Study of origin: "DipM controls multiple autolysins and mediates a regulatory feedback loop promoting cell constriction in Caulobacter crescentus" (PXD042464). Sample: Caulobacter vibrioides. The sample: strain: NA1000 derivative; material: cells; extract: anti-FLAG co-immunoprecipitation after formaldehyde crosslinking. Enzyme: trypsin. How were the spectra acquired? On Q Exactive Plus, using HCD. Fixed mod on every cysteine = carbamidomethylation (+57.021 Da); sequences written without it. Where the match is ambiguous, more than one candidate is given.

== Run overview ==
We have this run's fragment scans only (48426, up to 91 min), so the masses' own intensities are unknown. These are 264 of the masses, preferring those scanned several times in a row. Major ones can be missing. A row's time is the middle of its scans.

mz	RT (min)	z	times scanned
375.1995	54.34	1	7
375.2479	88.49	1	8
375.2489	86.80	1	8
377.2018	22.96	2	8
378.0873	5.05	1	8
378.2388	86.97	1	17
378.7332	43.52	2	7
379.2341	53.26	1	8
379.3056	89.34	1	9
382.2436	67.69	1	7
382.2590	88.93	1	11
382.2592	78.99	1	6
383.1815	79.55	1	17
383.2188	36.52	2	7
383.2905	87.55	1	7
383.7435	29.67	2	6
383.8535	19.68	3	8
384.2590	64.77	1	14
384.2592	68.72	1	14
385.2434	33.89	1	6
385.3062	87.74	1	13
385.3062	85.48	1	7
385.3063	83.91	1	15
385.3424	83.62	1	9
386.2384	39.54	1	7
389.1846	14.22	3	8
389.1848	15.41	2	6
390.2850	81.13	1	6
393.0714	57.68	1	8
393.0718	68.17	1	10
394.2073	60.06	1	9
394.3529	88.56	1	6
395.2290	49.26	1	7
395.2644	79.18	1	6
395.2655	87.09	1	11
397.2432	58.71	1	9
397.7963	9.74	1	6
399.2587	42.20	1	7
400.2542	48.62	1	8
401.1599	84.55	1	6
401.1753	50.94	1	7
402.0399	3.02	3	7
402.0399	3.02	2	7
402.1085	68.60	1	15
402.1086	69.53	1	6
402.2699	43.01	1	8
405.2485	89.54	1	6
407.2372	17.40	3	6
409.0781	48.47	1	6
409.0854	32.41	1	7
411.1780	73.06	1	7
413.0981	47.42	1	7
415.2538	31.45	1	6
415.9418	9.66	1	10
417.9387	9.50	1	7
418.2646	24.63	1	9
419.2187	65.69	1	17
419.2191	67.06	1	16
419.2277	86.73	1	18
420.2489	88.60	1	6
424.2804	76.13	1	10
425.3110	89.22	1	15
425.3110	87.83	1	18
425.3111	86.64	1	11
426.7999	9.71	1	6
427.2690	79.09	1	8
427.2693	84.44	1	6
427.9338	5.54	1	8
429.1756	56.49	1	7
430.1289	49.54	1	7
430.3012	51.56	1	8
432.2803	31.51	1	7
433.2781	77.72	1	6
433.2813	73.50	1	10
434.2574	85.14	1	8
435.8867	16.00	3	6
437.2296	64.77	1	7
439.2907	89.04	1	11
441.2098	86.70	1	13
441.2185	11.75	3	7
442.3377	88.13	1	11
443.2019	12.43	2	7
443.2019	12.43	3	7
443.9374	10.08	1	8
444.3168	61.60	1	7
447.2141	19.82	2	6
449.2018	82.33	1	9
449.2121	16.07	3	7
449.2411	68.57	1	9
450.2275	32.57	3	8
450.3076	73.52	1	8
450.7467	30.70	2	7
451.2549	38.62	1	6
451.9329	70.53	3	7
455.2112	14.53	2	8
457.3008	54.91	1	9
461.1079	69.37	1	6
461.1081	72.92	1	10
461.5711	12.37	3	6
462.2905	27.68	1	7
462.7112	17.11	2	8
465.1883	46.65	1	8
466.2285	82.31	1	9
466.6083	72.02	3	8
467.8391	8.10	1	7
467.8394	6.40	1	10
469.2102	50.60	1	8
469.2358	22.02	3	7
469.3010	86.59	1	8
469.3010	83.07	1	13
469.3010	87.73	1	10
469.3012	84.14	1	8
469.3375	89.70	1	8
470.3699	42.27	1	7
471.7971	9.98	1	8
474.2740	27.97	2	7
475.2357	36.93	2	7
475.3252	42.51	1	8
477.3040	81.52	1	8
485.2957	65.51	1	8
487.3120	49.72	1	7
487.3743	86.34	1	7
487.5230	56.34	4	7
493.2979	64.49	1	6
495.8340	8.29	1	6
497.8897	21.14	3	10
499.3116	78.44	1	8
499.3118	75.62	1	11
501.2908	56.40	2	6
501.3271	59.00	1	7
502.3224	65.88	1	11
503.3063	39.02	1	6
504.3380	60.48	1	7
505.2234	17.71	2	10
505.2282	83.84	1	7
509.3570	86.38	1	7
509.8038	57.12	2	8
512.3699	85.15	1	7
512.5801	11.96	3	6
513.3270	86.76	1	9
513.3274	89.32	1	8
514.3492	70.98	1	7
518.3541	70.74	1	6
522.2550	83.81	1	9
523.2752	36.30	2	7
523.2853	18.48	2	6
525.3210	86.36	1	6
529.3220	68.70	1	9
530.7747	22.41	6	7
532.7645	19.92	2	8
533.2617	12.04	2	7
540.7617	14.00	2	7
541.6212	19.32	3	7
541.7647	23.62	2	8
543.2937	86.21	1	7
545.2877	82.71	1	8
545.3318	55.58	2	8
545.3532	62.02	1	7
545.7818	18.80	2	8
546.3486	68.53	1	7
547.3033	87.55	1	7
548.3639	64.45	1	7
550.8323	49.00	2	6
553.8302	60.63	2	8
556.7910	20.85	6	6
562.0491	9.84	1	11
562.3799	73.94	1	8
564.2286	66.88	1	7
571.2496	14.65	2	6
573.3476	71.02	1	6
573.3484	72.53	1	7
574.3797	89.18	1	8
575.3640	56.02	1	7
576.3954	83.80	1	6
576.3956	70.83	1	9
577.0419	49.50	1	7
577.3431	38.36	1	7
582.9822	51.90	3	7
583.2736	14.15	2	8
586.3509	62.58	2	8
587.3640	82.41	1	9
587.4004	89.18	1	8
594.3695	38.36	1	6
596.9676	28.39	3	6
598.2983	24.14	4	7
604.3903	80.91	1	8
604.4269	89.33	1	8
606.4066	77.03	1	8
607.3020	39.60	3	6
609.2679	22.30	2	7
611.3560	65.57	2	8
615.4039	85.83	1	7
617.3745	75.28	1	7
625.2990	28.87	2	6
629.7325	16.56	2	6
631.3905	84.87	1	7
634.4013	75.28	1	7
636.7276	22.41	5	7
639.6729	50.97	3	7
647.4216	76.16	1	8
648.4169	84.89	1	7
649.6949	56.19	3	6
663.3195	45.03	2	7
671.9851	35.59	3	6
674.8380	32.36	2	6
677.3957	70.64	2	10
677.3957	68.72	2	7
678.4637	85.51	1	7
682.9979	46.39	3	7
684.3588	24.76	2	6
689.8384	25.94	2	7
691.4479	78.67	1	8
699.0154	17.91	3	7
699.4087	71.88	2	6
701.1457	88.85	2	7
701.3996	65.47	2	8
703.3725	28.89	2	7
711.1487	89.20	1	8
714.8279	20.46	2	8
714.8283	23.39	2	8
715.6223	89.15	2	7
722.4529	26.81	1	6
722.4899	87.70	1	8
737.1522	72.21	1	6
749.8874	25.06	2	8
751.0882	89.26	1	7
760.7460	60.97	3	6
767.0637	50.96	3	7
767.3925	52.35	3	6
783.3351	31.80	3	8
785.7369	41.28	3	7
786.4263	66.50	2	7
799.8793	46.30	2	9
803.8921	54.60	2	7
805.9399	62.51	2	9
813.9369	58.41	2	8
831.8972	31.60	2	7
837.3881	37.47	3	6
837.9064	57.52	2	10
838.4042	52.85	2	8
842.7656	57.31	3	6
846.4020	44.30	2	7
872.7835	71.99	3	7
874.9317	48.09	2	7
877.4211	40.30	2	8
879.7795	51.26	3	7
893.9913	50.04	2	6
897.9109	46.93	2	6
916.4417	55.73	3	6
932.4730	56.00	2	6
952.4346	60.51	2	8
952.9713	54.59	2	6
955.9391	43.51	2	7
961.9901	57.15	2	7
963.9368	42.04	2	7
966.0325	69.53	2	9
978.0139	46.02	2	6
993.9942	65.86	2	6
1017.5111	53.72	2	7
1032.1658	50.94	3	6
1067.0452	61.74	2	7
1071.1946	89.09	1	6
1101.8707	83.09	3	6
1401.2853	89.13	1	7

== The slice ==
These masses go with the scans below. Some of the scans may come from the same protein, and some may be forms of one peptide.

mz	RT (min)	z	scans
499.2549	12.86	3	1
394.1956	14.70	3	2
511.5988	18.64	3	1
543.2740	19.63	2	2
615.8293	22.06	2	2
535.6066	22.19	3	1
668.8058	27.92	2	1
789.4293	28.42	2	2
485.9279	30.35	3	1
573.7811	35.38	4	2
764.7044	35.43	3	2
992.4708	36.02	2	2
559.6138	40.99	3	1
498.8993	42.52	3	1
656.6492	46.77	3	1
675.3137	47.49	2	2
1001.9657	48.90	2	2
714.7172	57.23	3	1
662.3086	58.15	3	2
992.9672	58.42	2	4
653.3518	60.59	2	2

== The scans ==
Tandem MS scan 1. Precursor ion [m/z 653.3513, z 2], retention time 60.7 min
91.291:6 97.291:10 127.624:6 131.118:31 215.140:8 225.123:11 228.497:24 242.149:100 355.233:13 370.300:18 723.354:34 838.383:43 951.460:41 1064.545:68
Likeliest peptide: LQLIDASGFWR
Conf.: fairly high, 90%
Peak identities: 225.123 -> b2-NH3 | 242.149 -> b2 | 355.233 -> b3 | 723.354 -> y6 | 838.383 -> y7 | 951.460 -> y8 | 1064.545 -> y9

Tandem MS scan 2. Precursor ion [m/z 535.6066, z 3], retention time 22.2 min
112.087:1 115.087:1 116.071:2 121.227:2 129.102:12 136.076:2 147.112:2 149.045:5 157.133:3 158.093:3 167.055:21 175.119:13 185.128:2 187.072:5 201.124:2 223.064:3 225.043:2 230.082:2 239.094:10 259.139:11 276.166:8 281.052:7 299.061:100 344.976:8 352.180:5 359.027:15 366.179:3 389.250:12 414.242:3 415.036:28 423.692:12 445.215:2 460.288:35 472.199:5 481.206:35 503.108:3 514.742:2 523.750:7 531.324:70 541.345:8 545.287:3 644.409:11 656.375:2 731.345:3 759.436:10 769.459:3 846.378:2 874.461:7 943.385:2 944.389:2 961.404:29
Likeliest peptide: RKEMGEDDIAAITR
Conf.: high, 99%
Peak identities: 112.087 -> imm R-NH3 | 157.133 -> int(IA-CO) | 158.093 -> y1-NH3 | 175.119 -> y1 | 185.128 -> int(IA) | 187.072 -> int(GE) | 259.139 -> y2-NH3 | 276.166 -> y2 | 366.179 -> b6 2+ | 389.250 -> y3 | 414.242 -> b3 | 423.692 -> b7 2+ | 460.288 -> y4 | 472.199 -> b8-H2O 2+ | 481.206 -> b8 2+ | 531.324 -> y5 | 545.287 -> b4 | 644.409 -> y6 | 731.345 -> b6 | 759.436 -> y7 | 846.378 -> b7 | 874.461 -> y8 | 943.385 -> b8-H2O | 944.389 -> b8-H2O iso1 | 961.404 -> b8

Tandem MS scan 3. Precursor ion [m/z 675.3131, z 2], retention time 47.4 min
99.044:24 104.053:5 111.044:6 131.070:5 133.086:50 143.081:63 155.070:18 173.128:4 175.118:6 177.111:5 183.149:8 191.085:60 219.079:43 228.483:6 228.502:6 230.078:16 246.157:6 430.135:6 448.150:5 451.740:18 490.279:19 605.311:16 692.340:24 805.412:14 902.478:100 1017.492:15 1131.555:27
Likeliest peptide: SMNDPLSDMIAR
Conf.: high, 99%
Peak identities: 104.053 -> imm M | 175.118 -> y1 | 191.085 -> a2 | 219.079 -> b2 | 230.078 -> int(ND) | 246.157 -> y2 | 430.135 -> b4-H2O | 448.150 -> b4 | 451.740 -> y8 2+ | 490.279 -> y4 | 605.311 -> y5 | 692.340 -> y6 | 805.412 -> y7 | 902.478 -> y8 | 1017.492 -> y9 | 1131.555 -> y10

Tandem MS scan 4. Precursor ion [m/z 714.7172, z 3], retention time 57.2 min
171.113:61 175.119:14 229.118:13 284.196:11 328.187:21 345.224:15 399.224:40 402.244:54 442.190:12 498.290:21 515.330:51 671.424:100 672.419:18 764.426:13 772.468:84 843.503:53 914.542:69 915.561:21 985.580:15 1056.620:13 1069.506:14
Likeliest peptide: none found

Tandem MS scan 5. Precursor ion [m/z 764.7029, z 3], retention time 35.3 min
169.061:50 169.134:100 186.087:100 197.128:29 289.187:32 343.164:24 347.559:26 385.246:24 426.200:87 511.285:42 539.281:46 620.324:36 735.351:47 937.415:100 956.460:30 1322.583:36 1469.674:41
Likeliest peptide: GQPVDNIVFGNTLSDDGHHAAK
Conf.: fairly high, 90%
Peak identities: 169.061 -> b2-NH3 | 169.134 -> int(PV-CO) | 186.087 -> b2 | 197.128 -> int(PV) | 289.187 -> y3 | 426.200 -> int(PVDN) | 539.281 -> int(PVDNI) | 620.324 -> y6 | 735.351 -> y7 | 937.415 -> y9 | 1469.674 -> y14

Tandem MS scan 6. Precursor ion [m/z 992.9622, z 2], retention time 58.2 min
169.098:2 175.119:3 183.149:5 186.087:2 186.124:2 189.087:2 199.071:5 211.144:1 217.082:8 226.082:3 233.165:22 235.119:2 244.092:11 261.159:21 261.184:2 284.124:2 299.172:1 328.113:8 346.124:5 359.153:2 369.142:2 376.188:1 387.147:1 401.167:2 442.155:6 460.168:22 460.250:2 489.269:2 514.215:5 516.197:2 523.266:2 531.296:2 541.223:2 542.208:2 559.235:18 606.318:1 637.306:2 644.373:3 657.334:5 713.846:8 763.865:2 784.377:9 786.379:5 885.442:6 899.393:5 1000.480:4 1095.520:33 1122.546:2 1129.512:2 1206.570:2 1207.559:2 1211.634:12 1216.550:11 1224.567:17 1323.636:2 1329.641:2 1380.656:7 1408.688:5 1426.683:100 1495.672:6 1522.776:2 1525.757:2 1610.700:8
Likeliest peptide: DTENVPLSEDVETYFAR
Conf.: high, 99%
Peak identities: 175.119 -> y1 | 183.149 -> int(PL-CO) | 189.087 -> a2 | 199.071 -> b2-H2O | 211.144 -> int(PL) | 217.082 -> b2 | 226.082 -> int(EN-H2O) | 244.092 -> int(EN) | 328.113 -> b3-H2O | 346.124 -> b3 | 442.155 -> b4-H2O | 460.168 -> b4 | 541.223 -> b5-H2O | 542.208 -> b5-NH3 | 559.235 -> b5 | 657.334 -> y5 | 713.846 -> y12 2+ | 786.379 -> y6 | 885.442 -> y7 | 1000.480 -> y8 | 1129.512 -> y9 | 1216.550 -> y10 | 1329.641 -> y11 | 1408.688 -> y12-H2O | 1426.683 -> y12 | 1525.757 -> y13
Probable second peptide in the scan: AGEEGLAPHFITIANIQPADGGAVIAAGNAK/3 at m/z 991.85, with 387.147 -> b4 | 460.250 -> y5 | 644.373 -> y7 | 1211.634 -> y14

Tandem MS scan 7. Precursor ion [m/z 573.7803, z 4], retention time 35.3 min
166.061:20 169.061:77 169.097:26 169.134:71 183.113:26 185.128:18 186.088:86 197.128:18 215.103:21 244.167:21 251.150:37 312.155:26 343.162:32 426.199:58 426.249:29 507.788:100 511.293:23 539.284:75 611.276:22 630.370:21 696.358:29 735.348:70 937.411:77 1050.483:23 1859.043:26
Same neutral mass as scan 5, in a different charge state and at about the same time. The peaks in common include that scan's b2, y7 and y9.
Likeliest peptide: GQPVDNIVFGNTLSDDGHHAAK
Conf.: fairly high, 90%
Peak identities: 169.061 -> b2-NH3 | 186.088 -> b2 | 312.155 -> int(PVD) | 343.162 -> int(DNI) | 426.199 -> int(PVDN) | 426.249 -> y4 | 539.284 -> int(PVDNI) | 611.276 -> b6 | 735.348 -> y7 | 937.411 -> y9 | 1050.483 -> y10

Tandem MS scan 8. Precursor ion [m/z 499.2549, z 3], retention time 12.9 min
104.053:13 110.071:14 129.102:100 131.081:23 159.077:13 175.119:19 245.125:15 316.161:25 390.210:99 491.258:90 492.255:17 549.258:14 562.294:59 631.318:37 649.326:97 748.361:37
Likeliest peptide: MKVSSTGGVSATGASR
Conf.: fairly high, 90%
Peak identities: 104.053 -> imm M | 131.081 -> int(TG-CO) | 159.077 -> int(TG) | 175.119 -> y1 | 245.125 -> y2-NH3 | 316.161 -> y3-NH3 | 390.210 -> y4 | 491.258 -> y5 | 562.294 -> y6 | 631.318 -> y7-H2O | 649.326 -> y7 | 748.361 -> b8

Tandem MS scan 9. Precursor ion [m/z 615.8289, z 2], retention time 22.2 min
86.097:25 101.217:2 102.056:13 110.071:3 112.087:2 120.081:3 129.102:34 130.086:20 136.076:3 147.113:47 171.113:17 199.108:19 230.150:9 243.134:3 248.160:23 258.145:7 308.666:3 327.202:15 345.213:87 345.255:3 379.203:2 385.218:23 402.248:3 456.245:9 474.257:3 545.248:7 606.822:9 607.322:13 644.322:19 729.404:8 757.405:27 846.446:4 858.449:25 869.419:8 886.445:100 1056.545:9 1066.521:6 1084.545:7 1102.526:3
Likeliest peptide: RLDCVLEPTK
Conf.: high, 99%
Peak identities: 86.097 -> imm L/I | 102.056 -> imm E | 112.087 -> imm R-NH3 | 129.102 -> y1-H2O | 130.086 -> y1-NH3 | 147.113 -> y1 | 171.113 -> int(PT-CO) | 199.108 -> int(PT) | 230.150 -> y2-H2O | 243.134 -> int(LE) | 248.160 -> y2 | 327.202 -> y3-H2O | 345.213 -> y3 | 379.203 -> b6 2+ | 385.218 -> b3 | 456.245 -> y4-H2O | 474.257 -> y4 | 545.248 -> b4 | 606.822 -> precursor-H2O 2+ | 607.322 -> precursor-NH3 2+ | 644.322 -> b5 | 729.404 -> a6 | 757.405 -> b6 | 846.446 -> y7 | 858.449 -> a7 | 869.419 -> b7-NH3 | 886.445 -> b7 | 1056.545 -> y9-H2O | 1066.521 -> b9-H2O | 1084.545 -> b9

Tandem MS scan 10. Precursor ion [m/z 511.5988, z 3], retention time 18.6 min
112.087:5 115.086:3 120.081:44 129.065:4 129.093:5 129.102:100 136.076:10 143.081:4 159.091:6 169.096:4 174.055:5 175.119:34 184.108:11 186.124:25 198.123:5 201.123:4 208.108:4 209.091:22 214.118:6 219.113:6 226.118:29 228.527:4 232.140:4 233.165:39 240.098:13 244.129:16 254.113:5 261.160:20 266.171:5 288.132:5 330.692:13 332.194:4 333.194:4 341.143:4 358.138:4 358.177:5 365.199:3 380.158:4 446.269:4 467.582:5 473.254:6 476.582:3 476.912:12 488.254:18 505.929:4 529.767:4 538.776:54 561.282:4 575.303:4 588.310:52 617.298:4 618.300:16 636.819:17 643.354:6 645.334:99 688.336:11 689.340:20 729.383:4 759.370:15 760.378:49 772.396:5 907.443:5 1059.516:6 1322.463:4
Likeliest peptide: DKNVTWEETVRR
Conf.: high, 99%
Peak identities: 112.087 -> imm R-NH3 | 159.091 -> imm W | 175.119 -> y1 | 186.124 -> int(NV-CO) | 201.123 -> int(VT) | 214.118 -> int(NV) | 226.118 -> b2-H2O | 244.129 -> b2 | 266.171 -> y4 2+ | 288.132 -> int(TW) | 330.692 -> y5 2+ | 341.143 -> b3-NH3 | 358.177 -> b3 | 473.254 -> y11 3+ | 488.254 -> y7 2+ | 505.929 -> precursor-NH3 3+ | 529.767 -> y8-H2O 2+ | 538.776 -> y8 2+ | 588.310 -> y9 2+ | 636.819 -> y10-NH3 2+ | 643.354 -> y5-NH3 | 645.334 -> y10 2+ | 772.396 -> y6-NH3 | 1059.516 -> y8-NH3
Probable second peptide in the scan: LFAAGQAGER/2 at m/z 510.27, with 261.160 -> b2 | 332.194 -> b3 | 617.298 -> y6 | 688.336 -> y7 | 759.370 -> y8

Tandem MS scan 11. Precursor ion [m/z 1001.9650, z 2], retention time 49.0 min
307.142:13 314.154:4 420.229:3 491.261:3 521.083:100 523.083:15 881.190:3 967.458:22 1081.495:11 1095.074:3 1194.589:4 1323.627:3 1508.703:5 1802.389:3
Likeliest peptide: LSMYGQELNPESYAICK
Conf.: high, 99%
Peak identities: 307.142 -> y2 | 314.154 -> b3-H2O | 420.229 -> y3 | 491.261 -> y4 | 967.458 -> y8 | 1081.495 -> y9 | 1194.589 -> y10 | 1323.627 -> y11 | 1508.703 -> y13

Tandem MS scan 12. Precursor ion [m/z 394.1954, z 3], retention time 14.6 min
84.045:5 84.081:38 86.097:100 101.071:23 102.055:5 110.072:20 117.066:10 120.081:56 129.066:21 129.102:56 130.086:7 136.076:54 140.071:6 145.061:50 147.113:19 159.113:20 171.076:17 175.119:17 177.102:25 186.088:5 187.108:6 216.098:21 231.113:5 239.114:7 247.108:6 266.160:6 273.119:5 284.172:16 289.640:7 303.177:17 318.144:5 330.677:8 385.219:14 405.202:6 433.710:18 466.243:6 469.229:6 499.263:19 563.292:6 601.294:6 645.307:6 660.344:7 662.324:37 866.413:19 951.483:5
Likeliest peptide: VSGAGFYNTHK
Conf.: high, 99%
Peak identities: 84.081 -> imm K-NH3 | 110.072 -> imm H | 120.081 -> imm F | 129.102 -> y1-H2O | 130.086 -> y1-NH3 | 136.076 -> imm Y | 147.113 -> y1 | 159.113 -> a2 | 186.088 -> int(GAG) | 187.108 -> b2 | 216.098 -> int(SGA) | 266.160 -> y2-H2O | 273.119 -> int(SGAG) | 284.172 -> y2 | 385.219 -> y3 | 405.202 -> y6 2+ | 433.710 -> y7 2+ | 469.229 -> y8 2+ | 499.263 -> y4 | 662.324 -> y5 | 866.413 -> y7
Probable second peptide in the scan: ETYKPPYGAR/3 at m/z 394.54, with 175.119 -> y1 | 303.177 -> y3 | 466.243 -> y4 | 563.292 -> y5 | 660.344 -> y6

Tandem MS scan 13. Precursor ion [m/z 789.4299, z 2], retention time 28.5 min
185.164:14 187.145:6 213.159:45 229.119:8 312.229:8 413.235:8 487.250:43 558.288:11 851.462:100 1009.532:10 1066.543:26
Likeliest peptide: VIVEAGSAPPVAPEGGK
Conf.: fairly high, 90%
Peak identities: 185.164 -> a2 | 213.159 -> b2 | 229.119 -> int(VE) | 312.229 -> b3 | 487.250 -> y5 | 558.288 -> y6 | 851.462 -> y9 | 1009.532 -> y11 | 1066.543 -> y12

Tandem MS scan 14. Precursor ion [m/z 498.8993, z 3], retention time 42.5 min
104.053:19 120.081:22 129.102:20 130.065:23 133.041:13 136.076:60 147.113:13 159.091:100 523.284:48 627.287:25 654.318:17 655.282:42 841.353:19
Likeliest peptide: GRDYYWMGFTAK
Conf.: fairly high, 90%
Peak identities: 104.053 -> imm M | 120.081 -> imm F | 129.102 -> y1-H2O | 136.076 -> imm Y | 147.113 -> y1 | 159.091 -> imm W | 523.284 -> y5 | 627.287 -> a5 | 654.318 -> y6 | 655.282 -> b5 | 841.353 -> b6

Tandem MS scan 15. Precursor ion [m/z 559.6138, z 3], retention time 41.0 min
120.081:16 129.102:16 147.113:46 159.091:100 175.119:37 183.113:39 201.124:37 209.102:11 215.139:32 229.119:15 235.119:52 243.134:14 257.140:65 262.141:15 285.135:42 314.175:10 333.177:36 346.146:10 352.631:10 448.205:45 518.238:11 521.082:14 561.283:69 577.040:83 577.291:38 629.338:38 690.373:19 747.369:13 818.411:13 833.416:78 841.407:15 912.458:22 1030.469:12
Likeliest peptide: EVLPHAPDAWIDADK
Conf.: high, 99%
Peak identities: 129.102 -> y1-H2O | 147.113 -> y1 | 159.091 -> imm W | 201.124 -> a2 | 209.102 -> int(HA) | 229.119 -> b2 | 235.119 -> int(PH) | 262.141 -> y2 | 333.177 -> y3 | 448.205 -> y4 | 518.238 -> int(PHAPD) | 561.283 -> y5 | 629.338 -> b6-H2O | 747.369 -> y6 | 818.411 -> y7 | 912.458 -> b9-H2O

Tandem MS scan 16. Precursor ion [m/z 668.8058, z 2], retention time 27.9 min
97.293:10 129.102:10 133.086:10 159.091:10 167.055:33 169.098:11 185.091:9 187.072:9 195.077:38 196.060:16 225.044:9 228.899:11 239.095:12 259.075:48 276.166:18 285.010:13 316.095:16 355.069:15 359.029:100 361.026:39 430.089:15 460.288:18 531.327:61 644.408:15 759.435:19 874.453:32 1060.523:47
Compared with scan 2, the neutral mass is about 268.20 Da lighter. Recurring here: scan 2's y2, y4, y5, y6, y7 and y8.
Likeliest peptide: EM[Oxidation]GEDDIAAITR
Conf.: high, 99%
Peak identities: 187.072 -> int(GE) | 259.075 -> b2-H2O | 276.166 -> y2 | 316.095 -> b3-H2O | 460.288 -> y4 | 531.327 -> y5 | 644.408 -> y6 | 759.435 -> y7 | 874.453 -> y8 | 1060.523 -> y10

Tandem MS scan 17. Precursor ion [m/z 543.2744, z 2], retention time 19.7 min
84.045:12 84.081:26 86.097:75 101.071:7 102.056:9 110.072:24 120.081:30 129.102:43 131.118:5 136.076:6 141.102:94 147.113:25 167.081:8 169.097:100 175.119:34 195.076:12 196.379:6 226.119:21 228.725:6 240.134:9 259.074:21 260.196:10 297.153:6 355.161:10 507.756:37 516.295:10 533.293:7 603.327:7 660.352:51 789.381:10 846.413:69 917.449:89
Likeliest peptide: unassigned

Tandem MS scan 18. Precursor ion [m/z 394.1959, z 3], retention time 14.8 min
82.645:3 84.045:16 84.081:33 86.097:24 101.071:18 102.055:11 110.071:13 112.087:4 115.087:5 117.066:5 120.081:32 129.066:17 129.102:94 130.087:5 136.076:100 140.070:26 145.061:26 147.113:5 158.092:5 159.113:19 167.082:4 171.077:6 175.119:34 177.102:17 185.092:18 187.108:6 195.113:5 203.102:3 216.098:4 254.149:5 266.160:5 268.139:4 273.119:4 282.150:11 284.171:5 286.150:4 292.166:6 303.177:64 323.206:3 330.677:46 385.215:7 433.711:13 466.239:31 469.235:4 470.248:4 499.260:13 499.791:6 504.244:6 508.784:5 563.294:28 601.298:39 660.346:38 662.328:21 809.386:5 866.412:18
The same precursor as scan 12 and at about the same time. Shared peaks include scan 12's y1, y2, y3, y4, y5, y7, y7 2+ and y8 2+.
Likeliest peptide: VSGAGFYNTHK
Conf.: high, 99%
Peak identities: 84.081 -> imm K-NH3 | 110.071 -> imm H | 120.081 -> imm F | 129.102 -> y1-H2O | 130.087 -> y1-NH3 | 136.076 -> imm Y | 147.113 -> y1 | 159.113 -> a2 | 187.108 -> b2 | 216.098 -> int(SGA) | 266.160 -> y2-H2O | 273.119 -> int(SGAG) | 284.171 -> y2 | 385.215 -> y3 | 433.711 -> y7 2+ | 469.235 -> y8 2+ | 499.260 -> y4 | 662.328 -> y5 | 809.386 -> y6 | 866.412 -> y7
Probable second peptide in the scan: ETYKPPYGAR/3 at m/z 394.54, with 175.119 -> y1 | 303.177 -> y3 | 466.239 -> y4 | 563.294 -> y5 | 660.346 -> y6

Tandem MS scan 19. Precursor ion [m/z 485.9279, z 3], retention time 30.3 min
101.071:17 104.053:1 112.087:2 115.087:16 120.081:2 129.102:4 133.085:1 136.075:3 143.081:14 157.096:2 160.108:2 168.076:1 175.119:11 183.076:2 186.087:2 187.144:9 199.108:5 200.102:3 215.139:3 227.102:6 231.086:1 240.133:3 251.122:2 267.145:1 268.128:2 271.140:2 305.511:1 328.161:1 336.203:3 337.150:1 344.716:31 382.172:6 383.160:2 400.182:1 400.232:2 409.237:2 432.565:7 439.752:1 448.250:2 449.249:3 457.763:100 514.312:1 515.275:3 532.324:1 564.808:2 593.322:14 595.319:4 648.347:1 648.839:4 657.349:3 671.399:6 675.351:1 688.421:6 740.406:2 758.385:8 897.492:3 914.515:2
Likeliest peptide: AAQGVDPEPFLRR
Conf.: high, 99%
Peak identities: 101.071 -> imm Q | 112.087 -> imm R-NH3 | 115.087 -> a2 | 120.081 -> imm F | 129.102 -> int(GV-CO) | 143.081 -> b2 | 157.096 -> int(GV) | 175.119 -> y1 | 186.087 -> int(QG) | 199.108 -> int(PE-CO) | 200.102 -> int(AQ) | 227.102 -> int(PE) | 271.140 -> b3 | 328.161 -> b4 | 336.203 -> y5-NH3 2+ | 344.716 -> y5 2+ | 400.182 -> int(QGVD) | 400.232 -> y6-H2O 2+ | 409.237 -> y6 2+ | 449.249 -> y7-NH3 2+ | 457.763 -> y7 2+ | 514.312 -> int(PFLR) | 515.275 -> y8 2+ | 564.808 -> y9 2+ | 593.322 -> y10 2+ | 648.347 -> y11-H2O 2+ | 648.839 -> y11-NH3 2+ | 657.349 -> y11 2+ | 671.399 -> y5-NH3 | 688.421 -> y5 | 740.406 -> int(PEPFLR) | 897.492 -> y7-NH3 | 914.515 -> y7

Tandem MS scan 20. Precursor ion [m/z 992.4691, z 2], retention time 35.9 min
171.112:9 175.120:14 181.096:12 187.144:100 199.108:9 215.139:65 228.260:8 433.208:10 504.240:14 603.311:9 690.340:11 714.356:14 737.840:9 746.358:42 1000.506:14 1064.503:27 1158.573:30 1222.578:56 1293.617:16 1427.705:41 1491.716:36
Likeliest peptide: TIYDPTAGTGGM[Oxidation]LSVAEER
Conf.: high, 99%
Peak identities: 171.112 -> int(VA) | 175.120 -> y1 | 181.096 -> int(PT-H2O) | 187.144 -> a2 | 199.108 -> int(PT) | 215.139 -> b2 | 433.208 -> y3 | 504.240 -> y4 | 603.311 -> y5 | 690.340 -> y6 | 737.840 -> y15-NH3 2+ | 746.358 -> y15 2+ | 1000.506 -> y10-CH4SO | 1064.503 -> y10 | 1158.573 -> y12-CH4SO | 1222.578 -> y12 | 1293.617 -> y13 | 1491.716 -> y15

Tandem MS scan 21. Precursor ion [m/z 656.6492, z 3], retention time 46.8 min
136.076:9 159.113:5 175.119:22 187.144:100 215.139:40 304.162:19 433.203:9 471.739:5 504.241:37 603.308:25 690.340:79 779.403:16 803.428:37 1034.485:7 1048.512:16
Compared with scan 20, this peptide measures about 16.00 Da lighter. Recurring here: that scan's b2, y1, y3, y4, y5 and y6. Moved by the same mass: that scan's y10 to 1048.512.
Likeliest peptide: TIYDPTAGTGGMLSVAEER
Conf.: high, 99%
Peak identities: 136.076 -> imm Y | 175.119 -> y1 | 187.144 -> a2 | 215.139 -> b2 | 304.162 -> y2 | 433.203 -> y3 | 504.241 -> y4 | 603.308 -> y5 | 690.340 -> y6 | 803.428 -> y7 | 1034.485 -> b11 | 1048.512 -> y10

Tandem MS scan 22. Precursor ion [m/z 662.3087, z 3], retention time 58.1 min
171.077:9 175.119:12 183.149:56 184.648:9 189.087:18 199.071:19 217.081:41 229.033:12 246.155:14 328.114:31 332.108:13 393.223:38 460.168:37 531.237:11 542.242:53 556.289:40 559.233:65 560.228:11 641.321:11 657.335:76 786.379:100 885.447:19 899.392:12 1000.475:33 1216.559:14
The same neutral mass as scan 6, in a different charge state and at about the same time. The peaks in common include that scan's b4, b5, y1, y5, y6, y7, y8 and y10.
Likeliest peptide: DTENVPLSEDVETYFAR
Conf.: high, 99%
Peak identities: 175.119 -> y1 | 189.087 -> a2 | 199.071 -> b2-H2O | 217.081 -> b2 | 246.155 -> y2 | 328.114 -> b3-H2O | 332.108 -> int(SED) | 393.223 -> y3 | 460.168 -> b4 | 531.237 -> a5 | 542.242 -> int(PLSED) | 556.289 -> y4 | 559.233 -> b5 | 657.335 -> y5 | 786.379 -> y6 | 885.447 -> y7 | 1000.475 -> y8 | 1216.559 -> y10

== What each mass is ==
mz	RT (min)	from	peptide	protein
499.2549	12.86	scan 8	MKVSSTGGVSATGASR	fliX
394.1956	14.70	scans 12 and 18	VSGAGFYNTHK	site-specific DNA-methyltransferase (adenine-specific) (A0A0H3C6A9)
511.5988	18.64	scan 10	DKNVTWEETVRR	Glycosyltransferase (A0A0H3C6E6)
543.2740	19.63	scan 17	unknown	-
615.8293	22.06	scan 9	RLDCVLEPTK	site-specific DNA-methyltransferase (adenine-specific) (A0A0H3C6A9)
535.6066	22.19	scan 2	RKEMGEDDIAAITR	site-specific DNA-methyltransferase (adenine-specific) (A0A0H3C6A9)
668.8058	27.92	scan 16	EM[Oxidation]GEDDIAAITR	site-specific DNA-methyltransferase (adenine-specific) (A0A0H3C6A9)
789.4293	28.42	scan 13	VIVEAGSAPPVAPEGGK	site-specific DNA-methyltransferase (adenine-specific) (A0A0H3C6A9)
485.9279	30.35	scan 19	AAQGVDPEPFLRR	site-specific DNA-methyltransferase (adenine-specific) (A0A0H3C6A9)
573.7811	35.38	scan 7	GQPVDNIVFGNTLSDDGHHAAK	site-specific DNA-methyltransferase (adenine-specific) (A0A0H3C6A9)
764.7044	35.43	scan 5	GQPVDNIVFGNTLSDDGHHAAK	site-specific DNA-methyltransferase (adenine-specific) (A0A0H3C6A9)
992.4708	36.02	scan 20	TIYDPTAGTGGM[Oxidation]LSVAEER	site-specific DNA-methyltransferase (adenine-specific) (A0A0H3C6A9)
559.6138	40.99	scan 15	EVLPHAPDAWIDADK	site-specific DNA-methyltransferase (adenine-specific) (A0A0H3C6A9)
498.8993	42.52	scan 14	GRDYYWMGFTAK	surE
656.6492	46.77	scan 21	TIYDPTAGTGGMLSVAEER	site-specific DNA-methyltransferase (adenine-specific) (A0A0H3C6A9)
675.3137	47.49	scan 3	SMNDPLSDMIAR	rpsH
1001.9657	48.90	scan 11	LSMYGQELNPESYAICK	site-specific DNA-methyltransferase (adenine-specific) (A0A0H3C6A9)
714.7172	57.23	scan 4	unknown	-
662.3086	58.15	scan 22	DTENVPLSEDVETYFAR	site-specific DNA-methyltransferase (adenine-specific) (A0A0H3C6A9)
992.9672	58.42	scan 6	DTENVPLSEDVETYFAR	site-specific DNA-methyltransferase (adenine-specific) (A0A0H3C6A9)
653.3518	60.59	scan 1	LQLIDASGFWR	site-specific DNA-methyltransferase (adenine-specific) (A0A0H3C6A9)

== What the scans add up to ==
- Scans 1, 2, 5, 6, 7, 9, 11, 12, 13, 15, 16, 18, 19, 20, 21 and 22: 12 peptides of site-specific DNA-methyltransferase (adenine-specific) (CCNA_00656, A0A0H3C6A9). These scans cover residues 38-47, 58-81, 205-223, 233-249, 256-277, 409-419, 429-442, 466-482 and 535-566 of its 611 residues.